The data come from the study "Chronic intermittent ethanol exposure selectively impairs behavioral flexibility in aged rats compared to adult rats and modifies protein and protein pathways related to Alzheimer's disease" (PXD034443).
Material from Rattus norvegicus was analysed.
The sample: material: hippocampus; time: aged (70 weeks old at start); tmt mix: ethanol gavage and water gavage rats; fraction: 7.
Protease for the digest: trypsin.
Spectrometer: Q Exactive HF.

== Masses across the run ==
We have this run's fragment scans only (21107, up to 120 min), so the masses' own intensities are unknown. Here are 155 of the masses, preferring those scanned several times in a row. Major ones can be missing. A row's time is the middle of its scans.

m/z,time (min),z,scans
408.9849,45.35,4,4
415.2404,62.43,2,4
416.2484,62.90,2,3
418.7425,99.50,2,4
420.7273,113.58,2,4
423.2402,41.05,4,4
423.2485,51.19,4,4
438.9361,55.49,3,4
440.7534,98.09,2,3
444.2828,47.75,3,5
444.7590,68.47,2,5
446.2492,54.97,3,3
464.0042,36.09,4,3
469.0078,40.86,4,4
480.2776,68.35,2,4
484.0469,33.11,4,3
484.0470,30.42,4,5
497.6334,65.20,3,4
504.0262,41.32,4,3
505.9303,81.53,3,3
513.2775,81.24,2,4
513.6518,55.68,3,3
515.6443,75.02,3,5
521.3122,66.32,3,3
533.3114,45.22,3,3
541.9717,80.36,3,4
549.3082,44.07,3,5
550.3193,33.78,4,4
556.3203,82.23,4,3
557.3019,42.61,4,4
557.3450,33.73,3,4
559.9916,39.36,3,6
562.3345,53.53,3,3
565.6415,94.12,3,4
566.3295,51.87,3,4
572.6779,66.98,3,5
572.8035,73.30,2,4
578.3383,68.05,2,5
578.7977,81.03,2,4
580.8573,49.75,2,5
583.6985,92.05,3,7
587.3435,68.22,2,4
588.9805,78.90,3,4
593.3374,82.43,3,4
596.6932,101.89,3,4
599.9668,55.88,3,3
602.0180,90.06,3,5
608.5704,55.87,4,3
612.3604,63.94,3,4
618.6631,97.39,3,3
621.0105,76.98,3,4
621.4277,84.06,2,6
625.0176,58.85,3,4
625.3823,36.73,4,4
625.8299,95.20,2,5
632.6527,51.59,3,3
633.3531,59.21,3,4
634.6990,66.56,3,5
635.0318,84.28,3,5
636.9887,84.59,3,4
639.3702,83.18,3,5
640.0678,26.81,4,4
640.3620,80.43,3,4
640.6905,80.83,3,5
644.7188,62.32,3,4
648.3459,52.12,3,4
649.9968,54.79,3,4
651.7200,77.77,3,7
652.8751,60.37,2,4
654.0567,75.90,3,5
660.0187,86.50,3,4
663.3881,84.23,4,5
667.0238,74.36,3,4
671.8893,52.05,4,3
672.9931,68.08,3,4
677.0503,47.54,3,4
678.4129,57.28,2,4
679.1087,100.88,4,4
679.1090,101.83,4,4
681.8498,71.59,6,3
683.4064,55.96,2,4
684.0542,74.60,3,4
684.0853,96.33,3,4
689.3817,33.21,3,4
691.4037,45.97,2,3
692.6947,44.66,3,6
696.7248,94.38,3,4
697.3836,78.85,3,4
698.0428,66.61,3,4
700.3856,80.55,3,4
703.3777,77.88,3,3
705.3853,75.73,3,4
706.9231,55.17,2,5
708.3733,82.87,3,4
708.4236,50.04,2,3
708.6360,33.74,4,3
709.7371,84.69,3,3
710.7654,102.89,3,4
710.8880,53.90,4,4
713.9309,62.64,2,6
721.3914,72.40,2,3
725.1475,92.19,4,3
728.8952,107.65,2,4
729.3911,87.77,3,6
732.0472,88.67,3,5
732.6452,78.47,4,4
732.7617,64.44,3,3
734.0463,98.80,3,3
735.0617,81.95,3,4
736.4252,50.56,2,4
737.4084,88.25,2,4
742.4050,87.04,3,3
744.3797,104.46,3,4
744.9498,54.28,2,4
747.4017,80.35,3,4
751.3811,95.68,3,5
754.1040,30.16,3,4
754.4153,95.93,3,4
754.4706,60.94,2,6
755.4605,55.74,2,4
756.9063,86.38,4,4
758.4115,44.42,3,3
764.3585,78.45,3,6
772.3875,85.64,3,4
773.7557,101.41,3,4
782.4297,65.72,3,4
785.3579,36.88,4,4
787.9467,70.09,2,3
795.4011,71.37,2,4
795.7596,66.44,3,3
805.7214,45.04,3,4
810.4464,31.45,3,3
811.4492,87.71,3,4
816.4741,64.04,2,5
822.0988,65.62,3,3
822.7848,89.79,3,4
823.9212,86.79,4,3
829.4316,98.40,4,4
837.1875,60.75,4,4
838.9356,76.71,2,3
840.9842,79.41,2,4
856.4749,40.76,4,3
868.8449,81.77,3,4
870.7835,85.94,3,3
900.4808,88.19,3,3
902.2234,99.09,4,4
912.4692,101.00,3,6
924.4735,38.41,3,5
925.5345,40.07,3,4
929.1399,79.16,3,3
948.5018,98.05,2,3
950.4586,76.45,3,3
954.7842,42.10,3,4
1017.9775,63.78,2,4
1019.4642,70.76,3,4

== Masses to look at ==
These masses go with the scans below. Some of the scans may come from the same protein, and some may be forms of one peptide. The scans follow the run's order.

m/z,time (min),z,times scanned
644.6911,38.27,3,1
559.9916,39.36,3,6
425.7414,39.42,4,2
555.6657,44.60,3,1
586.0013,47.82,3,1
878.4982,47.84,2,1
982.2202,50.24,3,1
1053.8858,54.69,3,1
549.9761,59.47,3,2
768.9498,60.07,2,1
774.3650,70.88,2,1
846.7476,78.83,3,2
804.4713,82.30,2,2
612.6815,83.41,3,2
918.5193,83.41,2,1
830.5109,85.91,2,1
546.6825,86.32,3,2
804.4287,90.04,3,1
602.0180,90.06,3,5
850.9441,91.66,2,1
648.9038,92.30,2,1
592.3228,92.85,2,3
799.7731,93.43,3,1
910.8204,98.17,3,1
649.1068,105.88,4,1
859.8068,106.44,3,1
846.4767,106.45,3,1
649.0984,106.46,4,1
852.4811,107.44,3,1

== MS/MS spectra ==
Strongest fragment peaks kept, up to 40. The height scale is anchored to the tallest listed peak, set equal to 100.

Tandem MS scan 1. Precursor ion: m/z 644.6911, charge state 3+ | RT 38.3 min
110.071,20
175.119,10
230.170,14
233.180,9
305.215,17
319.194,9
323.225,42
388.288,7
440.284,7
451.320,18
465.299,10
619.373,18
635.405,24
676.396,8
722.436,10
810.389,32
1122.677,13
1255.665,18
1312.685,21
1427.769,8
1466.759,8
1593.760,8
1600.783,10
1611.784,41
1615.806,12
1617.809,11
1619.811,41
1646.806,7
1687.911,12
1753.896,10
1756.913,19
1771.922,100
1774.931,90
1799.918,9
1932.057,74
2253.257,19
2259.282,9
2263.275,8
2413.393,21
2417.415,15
Peak annotations:
175.119 y1
810.389 y8
1427.769 y11
1122.677 b5
1932.057 prec
305.215 tag ion
Best hit: (tmtpro)-AEGQK(tmtpro)PGFGYGGR [0.55]

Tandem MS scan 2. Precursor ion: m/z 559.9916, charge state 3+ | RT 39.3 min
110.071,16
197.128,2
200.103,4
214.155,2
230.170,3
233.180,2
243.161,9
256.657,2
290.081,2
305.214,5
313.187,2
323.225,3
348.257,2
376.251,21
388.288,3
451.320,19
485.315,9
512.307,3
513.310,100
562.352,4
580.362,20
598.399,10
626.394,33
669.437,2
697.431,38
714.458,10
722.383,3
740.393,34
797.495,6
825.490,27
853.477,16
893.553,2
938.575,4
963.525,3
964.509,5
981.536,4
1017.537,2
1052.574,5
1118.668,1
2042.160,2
Peak annotations:
451.320 y1
580.362 y2
740.393 y3
853.477 y4
981.536 y5
1052.574 y6
376.251 b1
513.310 b2
626.394 b3
697.431 b4
825.490 b5
938.575 b6
562.352 y2-H2O
722.383 y3-H2O
963.525 y5-H2O
964.509 y5-NH3
348.257 a1
485.315 a2
598.399 a3
669.437 a4
797.495 a5
200.103 internal AQ
290.081 internal C(cam)E
313.187 internal IAQ
110.071 imm(H)
305.214 tag ion
Best hit: (tmtpro)-AHIAQLC(cam)EK(tmtpro) [0.99]

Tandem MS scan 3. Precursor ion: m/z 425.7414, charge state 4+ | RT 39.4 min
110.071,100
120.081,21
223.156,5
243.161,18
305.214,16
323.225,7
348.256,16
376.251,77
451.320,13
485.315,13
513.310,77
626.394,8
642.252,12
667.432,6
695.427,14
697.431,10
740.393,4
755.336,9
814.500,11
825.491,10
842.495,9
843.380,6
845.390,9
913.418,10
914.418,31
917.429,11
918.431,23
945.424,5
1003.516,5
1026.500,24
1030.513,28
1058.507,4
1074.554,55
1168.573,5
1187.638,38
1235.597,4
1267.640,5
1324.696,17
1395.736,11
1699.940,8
Against scan 2, this peptide measures about 21.98 Da heavier. Recurring here: scan 2's b1, b2, b3, b4, b5 and y1. Moved by the same mass: scan 2's y5 to 1003.516, y6 to 1074.554.
Peak annotations:
451.320 y1
1003.516 y5
1074.554 y6
1187.638 y7
1324.696 y8
376.251 b1
513.310 b2
626.394 b3
697.431 b4
825.491 b5
348.256 a1
485.315 a2
1699.940 prec
110.071 imm(H)
305.214 tag ion
Best hit: (tmtpro)-AHIAQLC(cam)EK(tmtpro) + a sodium ion in place of a proton (+21.982 Da) (site open) [0.90]

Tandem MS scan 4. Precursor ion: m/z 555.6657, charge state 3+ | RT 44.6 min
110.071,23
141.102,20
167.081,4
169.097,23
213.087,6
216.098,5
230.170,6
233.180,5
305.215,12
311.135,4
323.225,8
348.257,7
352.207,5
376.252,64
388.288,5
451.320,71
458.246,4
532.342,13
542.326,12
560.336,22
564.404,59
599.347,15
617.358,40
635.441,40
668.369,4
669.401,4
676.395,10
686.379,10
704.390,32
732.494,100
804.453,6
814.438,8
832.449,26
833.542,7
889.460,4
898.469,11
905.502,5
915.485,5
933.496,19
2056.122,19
Peak annotations:
451.320 y1
564.404 y2
635.441 y3
732.494 y4
833.542 y5
376.252 b1
560.336 b3
617.358 b4
704.390 b5
832.449 b6
933.496 b7
542.326 b3-H2O
599.347 b4-H2O
686.379 b5-H2O
814.438 b6-H2O
915.485 b7-H2O
348.257 a1
532.342 a3
676.395 a5
804.453 a6
905.502 a7
141.102 internal PA-CO
169.097 internal PA
216.098 internal SQ
305.215 tag ion
Best hit: (tmtpro)-APSGSQTPALK(tmtpro) [0.99]

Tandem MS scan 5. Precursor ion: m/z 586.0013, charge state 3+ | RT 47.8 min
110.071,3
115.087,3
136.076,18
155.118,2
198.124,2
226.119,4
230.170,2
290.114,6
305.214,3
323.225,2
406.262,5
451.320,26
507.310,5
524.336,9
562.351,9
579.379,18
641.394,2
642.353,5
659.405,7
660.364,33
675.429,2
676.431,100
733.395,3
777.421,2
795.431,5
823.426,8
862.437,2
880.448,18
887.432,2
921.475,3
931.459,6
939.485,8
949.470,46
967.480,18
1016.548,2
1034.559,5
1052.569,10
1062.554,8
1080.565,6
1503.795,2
Peak annotations:
451.320 y1
579.379 y2
676.431 y3
406.262 b1
507.310 b2
660.364 b3
823.426 b4
880.448 b5
967.480 b6
1080.565 b7
562.351 y2-NH3
659.405 y3-NH3
642.353 b3-H2O
862.437 b5-H2O
949.470 b6-H2O
1062.554 b7-H2O
795.431 a4
939.485 a6
1052.569 a7
198.124 internal PQ-CO
226.119 internal PQ
110.071 imm(H)
136.076 imm(Y)
305.214 tag ion
Best hit: (tmtpro)-TTH(ox)YGSLPQK(tmtpro) [0.90]

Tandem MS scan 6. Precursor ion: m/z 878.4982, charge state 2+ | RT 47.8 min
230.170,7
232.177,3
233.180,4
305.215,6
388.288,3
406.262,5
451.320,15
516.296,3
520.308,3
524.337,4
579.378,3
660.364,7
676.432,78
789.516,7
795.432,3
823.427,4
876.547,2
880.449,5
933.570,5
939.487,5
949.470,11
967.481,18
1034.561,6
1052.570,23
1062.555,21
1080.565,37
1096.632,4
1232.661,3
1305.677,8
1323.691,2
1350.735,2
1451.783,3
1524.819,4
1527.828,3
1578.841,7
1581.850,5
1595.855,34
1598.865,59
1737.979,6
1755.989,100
Same neutral mass as scan 5, at another charge and at about the same time. The peaks in common include that scan's b3, b4, b5, b6, b7, y1, y2 and y3.
Peak annotations:
451.320 y1
579.378 y2
676.432 y3
789.516 y4
876.547 y5
933.570 y6
1096.632 y7
1350.735 y9
406.262 b1
660.364 b3
823.427 b4
880.449 b5
967.481 b6
1080.565 b7
1305.677 b9
1232.661 y8-NH3
949.470 b6-H2O
1062.555 b7-H2O
795.432 a4
939.487 a6
1052.570 a7
1755.989 prec
305.215 tag ion
Best hit: (tmtpro)-TTH(ox)YGSLPQK(tmtpro) [0.75]

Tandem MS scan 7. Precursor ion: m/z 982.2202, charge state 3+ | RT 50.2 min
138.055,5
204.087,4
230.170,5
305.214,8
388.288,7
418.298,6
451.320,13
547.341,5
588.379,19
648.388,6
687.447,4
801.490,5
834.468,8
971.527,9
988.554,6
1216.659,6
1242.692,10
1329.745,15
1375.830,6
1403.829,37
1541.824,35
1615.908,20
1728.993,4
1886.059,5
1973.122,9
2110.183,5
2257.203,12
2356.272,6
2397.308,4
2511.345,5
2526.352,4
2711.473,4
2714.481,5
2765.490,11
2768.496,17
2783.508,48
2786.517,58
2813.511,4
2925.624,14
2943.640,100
Peak annotations:
451.320 y1
588.379 y2
687.447 y3
801.490 y4
1216.659 y8
1329.745 y9
1541.824 y11
418.298 b1
547.341 b2
648.388 b3
834.468 b4
971.527 b5
1403.829 b6
1615.908 b8
1728.993 b9
1375.830 a6
305.214 tag ion
Best hit: (tmtpro)-IETWHK(tmtpro)PDLGTQENVHK(tmtpro) [0.99]

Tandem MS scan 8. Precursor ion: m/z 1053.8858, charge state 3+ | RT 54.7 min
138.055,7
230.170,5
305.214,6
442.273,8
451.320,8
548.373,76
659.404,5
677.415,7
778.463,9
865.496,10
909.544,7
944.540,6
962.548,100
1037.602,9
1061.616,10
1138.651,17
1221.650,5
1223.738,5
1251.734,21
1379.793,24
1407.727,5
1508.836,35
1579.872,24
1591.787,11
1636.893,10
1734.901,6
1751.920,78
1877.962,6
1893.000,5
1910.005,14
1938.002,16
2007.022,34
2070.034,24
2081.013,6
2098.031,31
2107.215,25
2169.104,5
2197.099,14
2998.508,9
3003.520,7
Peak annotations: none
Best hit: unknown

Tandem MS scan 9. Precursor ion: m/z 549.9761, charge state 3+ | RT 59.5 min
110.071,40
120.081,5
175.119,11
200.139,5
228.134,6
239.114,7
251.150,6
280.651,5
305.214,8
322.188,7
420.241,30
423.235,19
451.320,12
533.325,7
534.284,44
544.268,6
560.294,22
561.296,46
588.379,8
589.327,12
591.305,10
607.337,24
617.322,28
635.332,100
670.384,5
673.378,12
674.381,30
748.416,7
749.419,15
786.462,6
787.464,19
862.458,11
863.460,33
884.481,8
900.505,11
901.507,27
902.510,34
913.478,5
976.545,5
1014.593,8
Peak annotations:
175.119 y1
322.188 y2
423.235 y3
560.294 y4
280.651 y4++
673.378 y5
786.462 y6
900.505 y7
420.241 b1
534.284 b2
635.332 b3
748.416 b4
862.458 b5
617.322 b3-H2O
607.337 a3
200.139 internal IN-CO
228.134 internal IN
239.114 internal HT
251.150 internal IH
110.071 imm(H)
120.081 imm(F)
305.214 tag ion
Best hit: (tmtpro)-DNTINLIHTFR [0.99]

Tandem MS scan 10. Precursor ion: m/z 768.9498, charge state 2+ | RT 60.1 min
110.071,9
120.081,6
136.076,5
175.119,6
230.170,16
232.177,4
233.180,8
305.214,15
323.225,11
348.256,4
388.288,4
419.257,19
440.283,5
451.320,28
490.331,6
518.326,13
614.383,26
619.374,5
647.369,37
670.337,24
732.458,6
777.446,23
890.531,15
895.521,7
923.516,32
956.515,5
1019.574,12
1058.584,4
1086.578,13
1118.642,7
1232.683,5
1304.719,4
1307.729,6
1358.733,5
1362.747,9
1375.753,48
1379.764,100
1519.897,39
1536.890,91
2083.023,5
Peak annotations:
451.320 y1
614.383 y2
777.446 y3
890.531 y4
1019.574 y5
1118.642 y6
419.257 b1
518.326 b2
647.369 b3
923.516 b5
1086.578 b6
490.331 a2
619.374 a3
895.521 a5
1058.584 a6
1536.890 prec
136.076 imm(Y)
305.214 tag ion
Best hit: (tmtpro)-NVELYYK(tmtpro) [0.99]

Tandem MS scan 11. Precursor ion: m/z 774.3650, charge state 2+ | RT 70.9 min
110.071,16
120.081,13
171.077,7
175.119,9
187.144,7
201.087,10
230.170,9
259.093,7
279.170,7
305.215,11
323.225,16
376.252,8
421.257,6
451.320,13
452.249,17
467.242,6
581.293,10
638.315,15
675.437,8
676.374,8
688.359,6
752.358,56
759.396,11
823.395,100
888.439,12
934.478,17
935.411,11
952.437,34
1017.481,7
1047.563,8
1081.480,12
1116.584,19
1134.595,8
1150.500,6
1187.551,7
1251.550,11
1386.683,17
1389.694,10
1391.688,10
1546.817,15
Peak annotations:
279.170 y2
452.249 b1
581.293 b2
638.315 b3
752.358 b4
823.395 b5
952.437 b6
1081.480 b7
688.359 b4-CH4SO
759.396 b5-CH4SO
888.439 b6-CH4SO
935.411 b6-NH3
1017.481 b7-CH4SO
1150.500 b8-H2O
1251.550 b9-H2O
201.087 internal AE
259.093 internal EE
120.081 imm(F)
305.215 tag ion
Best hit: (tmtpro)-M(ox)EGNAEESTLF [0.99]

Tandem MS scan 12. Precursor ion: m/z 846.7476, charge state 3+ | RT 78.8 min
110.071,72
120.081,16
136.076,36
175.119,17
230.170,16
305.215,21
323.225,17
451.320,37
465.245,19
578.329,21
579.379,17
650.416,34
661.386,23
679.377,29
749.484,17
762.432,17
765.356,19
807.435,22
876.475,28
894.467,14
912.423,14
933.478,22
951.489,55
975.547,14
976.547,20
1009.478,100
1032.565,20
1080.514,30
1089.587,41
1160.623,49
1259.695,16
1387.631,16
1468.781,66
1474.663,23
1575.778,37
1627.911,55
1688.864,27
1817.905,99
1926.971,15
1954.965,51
Peak annotations:
175.119 y1
765.356 y6
912.423 y7
1009.478 y8
1080.514 y9
1387.631 y12
1474.663 y13
465.245 b1
578.329 b2
679.377 b3
807.435 b4
894.467 b5
951.489 b6
933.478 b6-H2O
120.081 imm(F)
136.076 imm(Y)
305.215 tag ion
Best hit: (tmtpro)-C(cam)LTQSGISGSYAPFSLETC(cam)R [0.99]

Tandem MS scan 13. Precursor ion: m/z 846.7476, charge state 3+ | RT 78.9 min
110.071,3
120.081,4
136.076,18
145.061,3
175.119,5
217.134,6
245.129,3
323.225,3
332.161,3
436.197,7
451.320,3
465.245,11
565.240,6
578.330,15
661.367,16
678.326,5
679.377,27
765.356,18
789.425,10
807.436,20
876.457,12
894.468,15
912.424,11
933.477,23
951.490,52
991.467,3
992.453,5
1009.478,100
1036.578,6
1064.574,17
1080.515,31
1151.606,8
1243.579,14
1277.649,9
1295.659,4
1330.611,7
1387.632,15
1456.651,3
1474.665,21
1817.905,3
Same precursor as scan 12 and at about the same time. Shared peaks include scan 12's b6, y1, y6, y7, y8, y9, y12 and y13.
Peak annotations:
175.119 y1
436.197 y3
565.240 y4
678.326 y5
765.356 y6
912.424 y7
1009.478 y8
1080.515 y9
1243.579 y10
1330.611 y11
1387.632 y12
1474.665 y13
465.245 b1
578.330 b2
679.377 b3
807.436 b4
894.468 b5
951.490 b6
1064.574 b7
1151.606 b8
1295.659 b10
991.467 y8-H2O
992.453 y8-NH3
1456.651 y13-H2O
661.367 b3-H2O
789.425 b4-H2O
876.457 b5-H2O
933.477 b6-H2O
1277.649 b10-H2O
1036.578 a7
145.061 internal SG
217.134 internal PF-CO
245.129 internal PF
332.161 internal YAP
120.081 imm(F)
136.076 imm(Y)
Best hit: (tmtpro)-C(cam)LTQSGISGSYAPFSLETC(cam)R [0.99]

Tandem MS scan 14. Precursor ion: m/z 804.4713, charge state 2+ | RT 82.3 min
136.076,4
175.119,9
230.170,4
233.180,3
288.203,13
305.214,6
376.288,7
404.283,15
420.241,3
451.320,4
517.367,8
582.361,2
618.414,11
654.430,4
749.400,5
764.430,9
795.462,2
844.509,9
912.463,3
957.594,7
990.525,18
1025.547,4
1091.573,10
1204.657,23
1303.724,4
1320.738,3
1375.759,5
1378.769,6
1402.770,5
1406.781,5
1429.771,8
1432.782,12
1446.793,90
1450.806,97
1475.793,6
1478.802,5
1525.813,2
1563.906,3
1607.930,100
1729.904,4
Peak annotations:
175.119 y1
288.203 y2
764.430 y6
990.525 y8
1091.573 y9
1204.657 y10
404.283 b1
517.367 b2
618.414 b3
844.509 b5
957.594 b6
1320.738 b9
376.288 a1
795.462 prec-H2O++
1607.930 prec
136.076 imm(Y)
305.214 tag ion
Best hit: (tmtpro)-VLTPELYAELR [0.99]

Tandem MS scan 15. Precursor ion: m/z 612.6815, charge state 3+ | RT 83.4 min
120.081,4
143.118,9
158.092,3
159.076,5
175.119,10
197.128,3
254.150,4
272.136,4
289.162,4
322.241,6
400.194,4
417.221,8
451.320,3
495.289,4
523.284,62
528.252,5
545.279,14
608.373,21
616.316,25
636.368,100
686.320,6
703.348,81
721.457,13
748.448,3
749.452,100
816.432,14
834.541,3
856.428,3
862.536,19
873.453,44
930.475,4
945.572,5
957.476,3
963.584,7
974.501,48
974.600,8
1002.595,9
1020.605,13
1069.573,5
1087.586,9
Peak annotations:
175.119 y1
289.162 y2
417.221 y3
545.279 y4
616.316 y5
703.348 y6
816.432 y7
873.453 y8
974.501 y9
1087.586 y10
523.284 b1
636.368 b2
749.452 b3
862.536 b4
963.584 b5
1020.605 b6
158.092 y1-NH3
272.136 y2-NH3
400.194 y3-NH3
528.252 y4-NH3
686.320 y6-NH3
856.428 y8-NH3
957.476 y9-NH3
1069.573 y10-H2O
945.572 b5-H2O
1002.595 b6-H2O
495.289 a1
608.373 a2
721.457 a3
834.541 a4
159.076 internal TG
Best hit: (tmtpro)-W(diox)LLLTGISAQQNR [0.90]

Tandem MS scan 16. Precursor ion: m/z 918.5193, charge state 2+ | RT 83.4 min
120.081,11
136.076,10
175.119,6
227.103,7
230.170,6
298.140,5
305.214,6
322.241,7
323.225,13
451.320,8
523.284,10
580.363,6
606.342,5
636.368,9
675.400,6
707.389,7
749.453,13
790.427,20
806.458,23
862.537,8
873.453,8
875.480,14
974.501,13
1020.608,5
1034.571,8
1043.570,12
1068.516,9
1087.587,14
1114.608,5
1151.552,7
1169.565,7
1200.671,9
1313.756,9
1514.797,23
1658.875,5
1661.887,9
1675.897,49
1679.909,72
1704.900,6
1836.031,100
Same neutral mass as scan 15, in a different charge state and at about the same time. Shared peaks include that scan's b2, b3, b4, b6, y1, y8, y9 and y10.
Peak annotations:
175.119 y1
873.453 y8
974.501 y9
1087.587 y10
1200.671 y11
1313.756 y12
523.284 b1
636.368 b2
749.453 b3
862.537 b4
1020.608 b6
1836.031 prec
305.214 tag ion
Best hit: (tmtpro)-W(diox)LLLTGISAQQNR [0.90]

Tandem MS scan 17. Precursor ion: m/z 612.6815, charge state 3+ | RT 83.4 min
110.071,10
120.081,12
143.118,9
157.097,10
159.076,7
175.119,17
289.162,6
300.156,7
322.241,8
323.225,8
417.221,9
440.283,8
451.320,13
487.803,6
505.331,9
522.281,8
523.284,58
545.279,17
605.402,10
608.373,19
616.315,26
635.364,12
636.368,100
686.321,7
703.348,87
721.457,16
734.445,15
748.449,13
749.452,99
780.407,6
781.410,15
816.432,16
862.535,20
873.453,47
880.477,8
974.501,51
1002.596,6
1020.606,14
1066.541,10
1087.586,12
Same precursor as scan 15 and at about the same time. The peaks in common include scan 15's y3, y4, y5, y6, y7, y8, y9 and y10.
Peak annotations:
175.119 y1
289.162 y2
417.221 y3
545.279 y4
616.315 y5
703.348 y6
816.432 y7
873.453 y8
974.501 y9
1087.586 y10
523.284 b1
636.368 b2
749.452 b3
862.535 b4
1020.606 b6
686.321 y6-NH3
1002.596 b6-H2O
608.373 a2
721.457 a3
159.076 internal TG
Best hit: (tmtpro)-W(diox)LLLTGISAQQNR [0.90]

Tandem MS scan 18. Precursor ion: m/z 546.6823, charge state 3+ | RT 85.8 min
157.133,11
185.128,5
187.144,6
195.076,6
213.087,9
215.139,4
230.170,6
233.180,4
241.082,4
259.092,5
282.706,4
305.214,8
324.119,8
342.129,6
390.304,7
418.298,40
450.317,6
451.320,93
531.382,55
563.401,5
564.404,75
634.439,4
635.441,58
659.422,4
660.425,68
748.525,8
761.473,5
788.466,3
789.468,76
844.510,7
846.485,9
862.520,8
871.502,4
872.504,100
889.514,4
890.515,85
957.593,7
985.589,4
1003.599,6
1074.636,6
Peak annotations:
451.320 y1
564.404 y2
282.706 y2++
635.441 y3
748.525 y4
418.298 b1
531.382 b2
660.425 b3
789.468 b4
890.515 b5
1003.599 b6
1074.636 b7
872.504 b5-H2O
985.589 b6-H2O
390.304 a1
761.473 a4
862.520 a5
157.133 internal LA-CO
185.128 internal LA
187.144 internal TL-CO
215.139 internal TL
241.082 internal EE-H2O
259.092 internal EE
305.214 tag ion
Best hit: (tmtpro)-IIEETLALK(tmtpro) [0.99]

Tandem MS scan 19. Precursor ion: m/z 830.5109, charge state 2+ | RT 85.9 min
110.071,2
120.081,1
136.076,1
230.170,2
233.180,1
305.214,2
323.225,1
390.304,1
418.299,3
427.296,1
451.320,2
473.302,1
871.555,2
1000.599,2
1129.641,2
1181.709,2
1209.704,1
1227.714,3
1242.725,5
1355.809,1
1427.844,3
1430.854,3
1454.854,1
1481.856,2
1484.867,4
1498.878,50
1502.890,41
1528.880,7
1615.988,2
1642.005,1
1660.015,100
Peak annotations:
451.320 y1
1000.599 y6
1129.641 y7
1242.725 y8
418.299 b1
1209.704 b8
390.304 a1
1181.709 a8
1660.015 prec
305.214 tag ion
Best hit: (tmtpro)-IIEETLALK(tmtpro) with a sodium ion in place of a proton (+21.982 Da); the site is not settled [0.40]

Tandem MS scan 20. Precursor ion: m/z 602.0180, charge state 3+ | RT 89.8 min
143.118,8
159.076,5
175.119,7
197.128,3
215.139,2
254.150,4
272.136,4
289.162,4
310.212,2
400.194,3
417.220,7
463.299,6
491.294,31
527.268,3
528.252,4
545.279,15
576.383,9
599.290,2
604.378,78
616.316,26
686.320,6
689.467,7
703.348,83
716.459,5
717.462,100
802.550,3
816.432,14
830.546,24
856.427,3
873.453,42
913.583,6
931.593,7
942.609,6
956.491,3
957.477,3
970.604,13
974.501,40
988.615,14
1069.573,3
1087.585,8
Compared with scan 15, the neutral mass is about 31.99 Da lighter. Shared peaks include scan 15's y3, y4, y5, y6, y7, y8, y9 and y10. Moved by the same mass: scan 15's b1 to 491.294, b2 to 604.378, b3 to 717.462, b4 to 830.546, b5 to 931.593.
Peak annotations:
175.119 y1
289.162 y2
417.220 y3
545.279 y4
616.316 y5
703.348 y6
816.432 y7
873.453 y8
974.501 y9
1087.585 y10
491.294 b1
604.378 b2
717.462 b3
830.546 b4
931.593 b5
988.615 b6
272.136 y2-NH3
400.194 y3-NH3
527.268 y4-H2O
528.252 y4-NH3
599.290 y5-NH3
686.320 y6-NH3
856.427 y8-NH3
956.491 y9-H2O
957.477 y9-NH3
1069.573 y10-H2O
913.583 b5-H2O
970.604 b6-H2O
463.299 a1
576.383 a2
689.467 a3
802.550 a4
159.076 internal TG
197.128 internal LT-H2O
215.139 internal LT
Best hit: (tmtpro)-WLLLTGISAQQNR [0.99]

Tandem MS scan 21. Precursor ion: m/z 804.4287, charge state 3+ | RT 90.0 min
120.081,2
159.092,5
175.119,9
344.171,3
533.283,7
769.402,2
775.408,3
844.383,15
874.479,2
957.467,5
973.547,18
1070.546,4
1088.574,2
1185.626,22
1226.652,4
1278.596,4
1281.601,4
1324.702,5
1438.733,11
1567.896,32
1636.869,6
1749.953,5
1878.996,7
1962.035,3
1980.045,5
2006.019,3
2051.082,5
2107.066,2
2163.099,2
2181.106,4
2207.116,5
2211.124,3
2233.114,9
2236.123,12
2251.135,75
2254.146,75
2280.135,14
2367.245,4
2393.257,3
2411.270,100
Peak annotations:
175.119 y1
533.283 y4
775.408 y6
874.479 y7
973.547 y8
1088.574 y9
1185.626 y10
1567.896 y13
2006.019 y16
844.383 b4
957.467 b5
1070.546 b6
1226.652 b7
1438.733 b9
769.402 b10++
1636.869 b11
1749.953 b12
1878.996 b13
1980.045 b14
2051.082 b15
344.171 y2-NH3
1324.702 y11-NH3
1962.035 b14-H2O
2411.270 prec
159.092 imm(W)
Best hit: (tmtpro)-TC(cam)YDLLRPDVVLETAWR [0.99]

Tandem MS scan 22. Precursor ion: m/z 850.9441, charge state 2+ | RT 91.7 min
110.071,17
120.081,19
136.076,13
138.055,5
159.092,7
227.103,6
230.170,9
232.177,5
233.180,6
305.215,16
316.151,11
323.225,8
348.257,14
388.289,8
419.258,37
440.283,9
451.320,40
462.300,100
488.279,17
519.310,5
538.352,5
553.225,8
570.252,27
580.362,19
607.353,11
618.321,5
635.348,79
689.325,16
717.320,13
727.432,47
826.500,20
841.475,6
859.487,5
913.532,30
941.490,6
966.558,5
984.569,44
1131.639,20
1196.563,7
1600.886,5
Peak annotations:
451.320 y1
580.362 y2
727.432 y3
826.500 y4
913.532 y5
984.569 y6
1131.639 y7
419.258 b1
570.252 b2
717.320 b3
966.558 y6-H2O
553.225 b2-NH3
689.325 a3
120.081 imm(F)
305.215 tag ion
Best hit: (tmtpro)-NC(triox)FASVFEK(tmtpro) [0.90]

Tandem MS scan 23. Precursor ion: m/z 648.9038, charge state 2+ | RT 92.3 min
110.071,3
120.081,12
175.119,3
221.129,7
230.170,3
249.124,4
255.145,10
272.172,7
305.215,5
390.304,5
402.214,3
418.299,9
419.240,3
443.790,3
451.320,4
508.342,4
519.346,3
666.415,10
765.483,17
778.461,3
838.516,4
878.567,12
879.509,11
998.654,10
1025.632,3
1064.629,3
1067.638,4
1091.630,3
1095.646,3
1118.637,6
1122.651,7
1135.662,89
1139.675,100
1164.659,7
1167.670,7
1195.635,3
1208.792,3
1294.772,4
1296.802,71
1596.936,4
Peak annotations:
175.119 y1
272.172 y2
419.240 y3
778.461 y6
879.509 y7
418.299 b1
519.346 b2
666.415 b3
765.483 b4
878.567 b5
1025.632 b6
255.145 y2-NH3
402.214 y3-NH3
390.304 a1
1296.802 prec
120.081 imm(F)
305.215 tag ion
Best hit: (tmtpro)-ITFVLFPR [0.99]

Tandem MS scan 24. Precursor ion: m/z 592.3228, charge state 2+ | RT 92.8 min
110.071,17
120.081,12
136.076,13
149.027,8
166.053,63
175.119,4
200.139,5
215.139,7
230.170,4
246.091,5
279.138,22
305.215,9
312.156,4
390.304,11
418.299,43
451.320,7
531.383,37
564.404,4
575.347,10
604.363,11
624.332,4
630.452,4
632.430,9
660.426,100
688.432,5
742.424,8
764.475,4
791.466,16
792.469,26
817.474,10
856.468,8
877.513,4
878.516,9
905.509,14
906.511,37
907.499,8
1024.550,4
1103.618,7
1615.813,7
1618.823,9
Peak annotations:
166.053 y1
279.138 y2
418.299 b1
531.383 b2
660.426 b3
791.466 b4
905.509 b5
215.139 y2-CH4SO
390.304 a1
632.430 a3
877.513 a5
246.091 internal MN
305.215 tag ion
Best hit: (tmtpro)-LLEMNLM(ox) [0.99]

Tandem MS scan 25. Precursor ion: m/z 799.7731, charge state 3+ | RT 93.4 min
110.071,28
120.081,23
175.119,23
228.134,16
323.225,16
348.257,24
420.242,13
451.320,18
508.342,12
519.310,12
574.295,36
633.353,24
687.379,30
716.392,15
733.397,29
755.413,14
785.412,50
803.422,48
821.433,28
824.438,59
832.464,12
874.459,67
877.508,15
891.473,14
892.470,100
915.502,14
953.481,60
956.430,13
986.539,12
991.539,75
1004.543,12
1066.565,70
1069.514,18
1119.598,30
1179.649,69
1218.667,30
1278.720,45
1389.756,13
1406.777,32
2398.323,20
Peak annotations:
175.119 y1
574.295 y5
687.379 y6
824.438 y7
953.481 y8
1066.565 y9
1179.649 y10
1278.720 y11
1406.777 y12
832.464 y15++
420.242 b1
519.310 b2
633.353 b3
821.433 b5
892.470 b6
991.539 b7
1119.598 b8
1218.667 b9
1389.756 y12-NH3
716.392 b4-H2O
803.422 b5-H2O
874.459 b6-H2O
228.134 internal VQ
110.071 imm(H)
Best hit: (tmtpro)-DVNTSAVQVLIEHIGNLDR [0.99]

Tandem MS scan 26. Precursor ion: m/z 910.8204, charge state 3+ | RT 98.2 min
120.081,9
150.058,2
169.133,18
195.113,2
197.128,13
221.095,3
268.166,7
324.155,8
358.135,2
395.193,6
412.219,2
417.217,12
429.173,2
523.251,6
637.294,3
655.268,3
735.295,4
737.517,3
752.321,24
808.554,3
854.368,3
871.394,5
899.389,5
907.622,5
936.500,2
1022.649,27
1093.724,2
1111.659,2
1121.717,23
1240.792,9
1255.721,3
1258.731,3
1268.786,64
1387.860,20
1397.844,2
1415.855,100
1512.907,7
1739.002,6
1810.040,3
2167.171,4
Peak annotations:
150.058 y1
221.095 y2
417.217 y4
737.517 b1
808.554 b2
907.622 b3
1022.649 b4
1121.717 b5
1268.786 b6
1415.855 b7
1512.907 b8
1739.002 b10
1810.040 b11
2167.171 b14
1397.844 b7-H2O
1093.724 a5
1240.792 a6
1387.860 a7
169.133 internal PV-CO
195.113 internal PP
197.128 internal PV
268.166 internal PVA
324.155 internal PPE
358.135 internal QND
395.193 internal PPEA
429.173 internal AQND
523.251 internal PPEAQ
637.294 internal PPEAQN
655.268 internal PEAQND
120.081 imm(F)
Best hit: (tmtpro)-K(tmtpro)AVDVFFPPEAQNDFPVAM [0.99]

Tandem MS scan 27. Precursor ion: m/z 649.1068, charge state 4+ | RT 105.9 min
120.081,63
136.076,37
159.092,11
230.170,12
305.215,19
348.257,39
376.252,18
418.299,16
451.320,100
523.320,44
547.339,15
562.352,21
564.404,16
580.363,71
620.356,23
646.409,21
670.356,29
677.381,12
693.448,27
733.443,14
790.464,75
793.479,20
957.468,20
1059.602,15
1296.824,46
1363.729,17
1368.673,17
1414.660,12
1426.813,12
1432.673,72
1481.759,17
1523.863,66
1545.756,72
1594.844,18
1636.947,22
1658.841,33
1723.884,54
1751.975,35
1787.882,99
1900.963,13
Peak annotations:
451.320 y1
580.363 y2
693.448 y3
1426.813 y9
1523.863 y10
1636.947 y11
1751.975 y12
376.252 b1
523.320 b2
670.356 b3
957.468 b6
1432.673 b10
1545.756 b11
1658.841 b12
1787.882 b13
1900.963 b14
562.352 y2-H2O
1368.673 b10-CH4SO
1414.660 b10-H2O
1481.759 b11-CH4SO
1594.844 b12-CH4SO
1723.884 b13-CH4SO
348.257 a1
120.081 imm(F)
305.215 tag ion
Best hit: (tmtpro)-AFM(ox)TADLPNELIELLEK(tmtpro), carrying a sodium ion in place of a proton (+21.982 Da) at an undetermined site [0.90]

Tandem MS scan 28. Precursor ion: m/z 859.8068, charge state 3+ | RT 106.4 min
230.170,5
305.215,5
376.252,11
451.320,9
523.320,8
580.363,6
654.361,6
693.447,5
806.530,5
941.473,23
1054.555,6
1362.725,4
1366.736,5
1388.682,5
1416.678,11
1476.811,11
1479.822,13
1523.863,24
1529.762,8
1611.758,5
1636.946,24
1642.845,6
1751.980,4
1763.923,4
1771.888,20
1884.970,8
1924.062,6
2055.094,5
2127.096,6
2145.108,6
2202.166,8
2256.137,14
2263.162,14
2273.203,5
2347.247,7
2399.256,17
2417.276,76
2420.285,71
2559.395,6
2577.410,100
Against scan 27, the neutral mass is about 16.00 Da lighter. Shared peaks include that scan's b1, b2, y1, y2, y3, y10, y11 and y12. Moved by the same mass: scan 27's b3 to 654.361, b6 to 941.473, b10 to 1416.678, b11 to 1529.762, b12 to 1642.845.
Peak annotations:
451.320 y1
580.363 y2
693.447 y3
806.530 y4
1523.863 y10
1636.946 y11
1751.980 y12
1924.062 y14
2055.094 y15
2202.166 y16
376.252 b1
523.320 b2
654.361 b3
941.473 b6
1054.555 b7
1416.678 b10
1529.762 b11
1642.845 b12
1771.888 b13
1884.970 b14
2127.096 b16
1388.682 a10
2577.410 prec
305.215 tag ion
Best hit: (tmtpro)-AFMTADLPNELIELLEK(tmtpro) + a sodium ion in place of a proton (+21.982 Da) (site open) [0.90]

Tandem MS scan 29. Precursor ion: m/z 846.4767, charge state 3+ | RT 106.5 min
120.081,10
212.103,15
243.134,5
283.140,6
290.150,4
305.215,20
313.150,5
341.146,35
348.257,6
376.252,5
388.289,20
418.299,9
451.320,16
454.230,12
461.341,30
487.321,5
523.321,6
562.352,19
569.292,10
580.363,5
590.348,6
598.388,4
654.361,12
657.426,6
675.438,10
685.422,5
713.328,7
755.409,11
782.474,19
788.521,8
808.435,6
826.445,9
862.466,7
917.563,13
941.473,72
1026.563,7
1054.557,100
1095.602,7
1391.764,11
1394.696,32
Against scan 28, the neutral mass is about 39.99 Da lighter. Recurring here: that scan's b1, b2, b3, b6, b7 and y1.
Peak annotations:
451.320 y1
562.352 y2
675.438 y3
788.521 y4
917.563 y5
376.252 b1
523.321 b2
654.361 b3
755.409 b4
826.445 b5
941.473 b6
1054.557 b7
1394.696 b10
657.426 y3-H2O
808.435 b5-H2O
348.257 a1
1026.563 a7
212.103 internal PN
243.134 internal EL
341.146 internal PNE
454.230 internal LPNE
120.081 imm(F)
305.215 tag ion
Best hit: (tmtpro)-AFMTADLPNELIELLE(-h2o)K(tmtpro) [0.85]

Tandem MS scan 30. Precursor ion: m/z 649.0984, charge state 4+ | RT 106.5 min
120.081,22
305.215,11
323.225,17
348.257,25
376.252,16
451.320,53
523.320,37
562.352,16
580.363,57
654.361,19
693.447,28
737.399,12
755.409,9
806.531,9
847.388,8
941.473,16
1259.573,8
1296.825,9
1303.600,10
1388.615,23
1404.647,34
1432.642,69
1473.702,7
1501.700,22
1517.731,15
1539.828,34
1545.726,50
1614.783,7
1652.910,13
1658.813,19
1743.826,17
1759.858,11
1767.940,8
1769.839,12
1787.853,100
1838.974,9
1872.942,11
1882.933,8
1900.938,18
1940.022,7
Relative to scan 28, this peptide measures about 15.97 Da heavier. Recurring here: that scan's b1, b2, b3, b6, y1, y2, y3 and y4. Shifted by that mass: that scan's b10 to 1432.642, b11 to 1545.726, b12 to 1658.813, b13 to 1787.853, b14 to 1900.938.
Peak annotations:
451.320 y1
580.363 y2
693.447 y3
806.531 y4
1539.828 y10
1652.910 y11
1767.940 y12
1838.974 y13
1940.022 y14
376.252 b1
523.320 b2
654.361 b3
755.409 b4
941.473 b6
1432.642 b10
1545.726 b11
1658.813 b12
1787.853 b13
1900.938 b14
562.352 y2-H2O
737.399 b4-H2O
1769.839 b13-H2O
1882.933 b14-H2O
348.257 a1
1404.647 a10
1517.731 a11
1759.858 a13
1872.942 a14
120.081 imm(F)
305.215 tag ion
Best hit: (tmtpro)-AFMTADLPNELIELLEK(tmtpro) and a calcium ion in place of two protons (+37.947 Da), position not fixed by the fragments [0.90]

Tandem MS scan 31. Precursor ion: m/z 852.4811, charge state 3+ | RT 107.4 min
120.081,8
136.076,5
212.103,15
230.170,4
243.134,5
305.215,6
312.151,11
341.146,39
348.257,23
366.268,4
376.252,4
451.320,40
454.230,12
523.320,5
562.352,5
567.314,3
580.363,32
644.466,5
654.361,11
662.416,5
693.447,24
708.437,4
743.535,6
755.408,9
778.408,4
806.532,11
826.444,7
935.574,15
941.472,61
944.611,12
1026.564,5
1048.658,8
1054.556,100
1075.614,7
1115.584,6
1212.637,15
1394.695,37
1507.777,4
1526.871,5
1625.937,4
Compared with scan 29, the neutral mass is about 18.01 Da heavier. Shared peaks include that scan's b2, b3, b4, b5, b6, b7, b10 and y1. Moved by the same mass: scan 29's y2 to 580.363, y3 to 693.447, y4 to 806.532, y5 to 935.574.
Peak annotations:
451.320 y1
580.363 y2
693.447 y3
806.532 y4
935.574 y5
1048.658 y6
376.252 b1
523.320 b2
654.361 b3
755.408 b4
826.444 b5
941.472 b6
1054.556 b7
1394.695 b10
1507.777 b11
562.352 y2-H2O
348.257 a1
1026.564 a7
212.103 internal PN
243.134 internal EL
341.146 internal PNE
454.230 internal LPNE
567.314 internal PNELI
120.081 imm(F)
305.215 tag ion
Best hit: (tmtpro)-AFMTADLPNELIELLEK(tmtpro) [0.99]

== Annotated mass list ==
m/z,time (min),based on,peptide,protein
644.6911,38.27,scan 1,(tmtpro)-AEGQK(tmtpro)PGFGYGGR (uncertain),"Mbp, if the peptide is right"
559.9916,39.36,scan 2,(tmtpro)-AHIAQLC(cam)EK(tmtpro),Cltc
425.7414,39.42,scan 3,(tmtpro)-AHIAQLC(cam)EK(tmtpro) with a sodium ion in place of a proton (+21.982 Da) (unlocalised),Cltc
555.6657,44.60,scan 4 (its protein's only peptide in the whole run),(tmtpro)-APSGSQTPALK(tmtpro),Ddhd1 (rests on one peptide)
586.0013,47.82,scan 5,(tmtpro)-TTH(ox)YGSLPQK(tmtpro),Mbp
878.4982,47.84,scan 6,(tmtpro)-TTH(ox)YGSLPQK(tmtpro) (uncertain),"Mbp, if the peptide is right"
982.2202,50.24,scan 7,(tmtpro)-IETWHK(tmtpro)PDLGTQENVHK(tmtpro),Pitpna
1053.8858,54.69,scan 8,unassigned,-
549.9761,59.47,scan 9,(tmtpro)-DNTINLIHTFR,Arpc2
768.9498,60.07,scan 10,(tmtpro)-NVELYYK(tmtpro),Cltc
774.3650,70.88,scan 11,(tmtpro)-M(ox)EGNAEESTLF,Cltc
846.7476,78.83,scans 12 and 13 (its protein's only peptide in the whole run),(tmtpro)-C(cam)LTQSGISGSYAPFSLETC(cam)R,Gca (rests on one peptide)
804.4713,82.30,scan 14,(tmtpro)-VLTPELYAELR,Ckb
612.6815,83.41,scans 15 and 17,(tmtpro)-W(diox)LLLTGISAQQNR,Cltc
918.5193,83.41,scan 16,(tmtpro)-W(diox)LLLTGISAQQNR,Cltc
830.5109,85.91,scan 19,(tmtpro)-IIEETLALK(tmtpro) with a sodium ion in place of a proton (+21.982 Da) (unlocalised) (only a guess),"Arpc2, if the peptide is right"
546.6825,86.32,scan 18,(tmtpro)-IIEETLALK(tmtpro),Arpc2
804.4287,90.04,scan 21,(tmtpro)-TC(cam)YDLLRPDVVLETAWR,Cltc
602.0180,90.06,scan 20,(tmtpro)-WLLLTGISAQQNR,Cltc
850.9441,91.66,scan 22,(tmtpro)-NC(triox)FASVFEK(tmtpro),Arpc2
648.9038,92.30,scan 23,(tmtpro)-ITFVLFPR,Arpc2
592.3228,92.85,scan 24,(tmtpro)-LLEMNLM(ox),Cltc
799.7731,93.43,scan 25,(tmtpro)-DVNTSAVQVLIEHIGNLDR,Cltc
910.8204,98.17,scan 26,(tmtpro)-K(tmtpro)AVDVFFPPEAQNDFPVAM,Cltc
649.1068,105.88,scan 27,"(tmtpro)-AFM(ox)TADLPNELIELLEK(tmtpro) and a sodium ion in place of a proton (+21.982 Da), position not fixed by the fragments",Cltc
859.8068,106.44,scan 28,(tmtpro)-AFMTADLPNELIELLEK(tmtpro) with a sodium ion in place of a proton (+21.982 Da); the site is not settled,Cltc
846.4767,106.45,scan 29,(tmtpro)-AFMTADLPNELIELLE(-h2o)K(tmtpro),Cltc
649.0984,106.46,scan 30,(tmtpro)-AFMTADLPNELIELLEK(tmtpro) + a calcium ion in place of two protons (+37.947 Da) (site open),Cltc
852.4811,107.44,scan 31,(tmtpro)-AFMTADLPNELIELLEK(tmtpro),Cltc

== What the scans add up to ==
- Scans 2, 3, 10, 11, 15, 16, 17, 20, 21, 24, 25, 26, 27, 28, 29, 30 and 31: 9 peptides of Clathrin heavy chain 1 (Cltc, P11442). These scans cover residues 164-176, 206-216, 246-264, 584-590, 611-619, 994-1010, 1076-1094, 1400-1406 and 1572-1588 of its 1675 residues.
- Scans 9, 18, 22 and 23: 4 peptides of Actin-related protein 2/3 complex subunit 2 (Arpc2, P85970). These scans cover residues 10-18, 119-127, 223-230 and 238-248 of its 300 residues. Scan 19 may belong here too.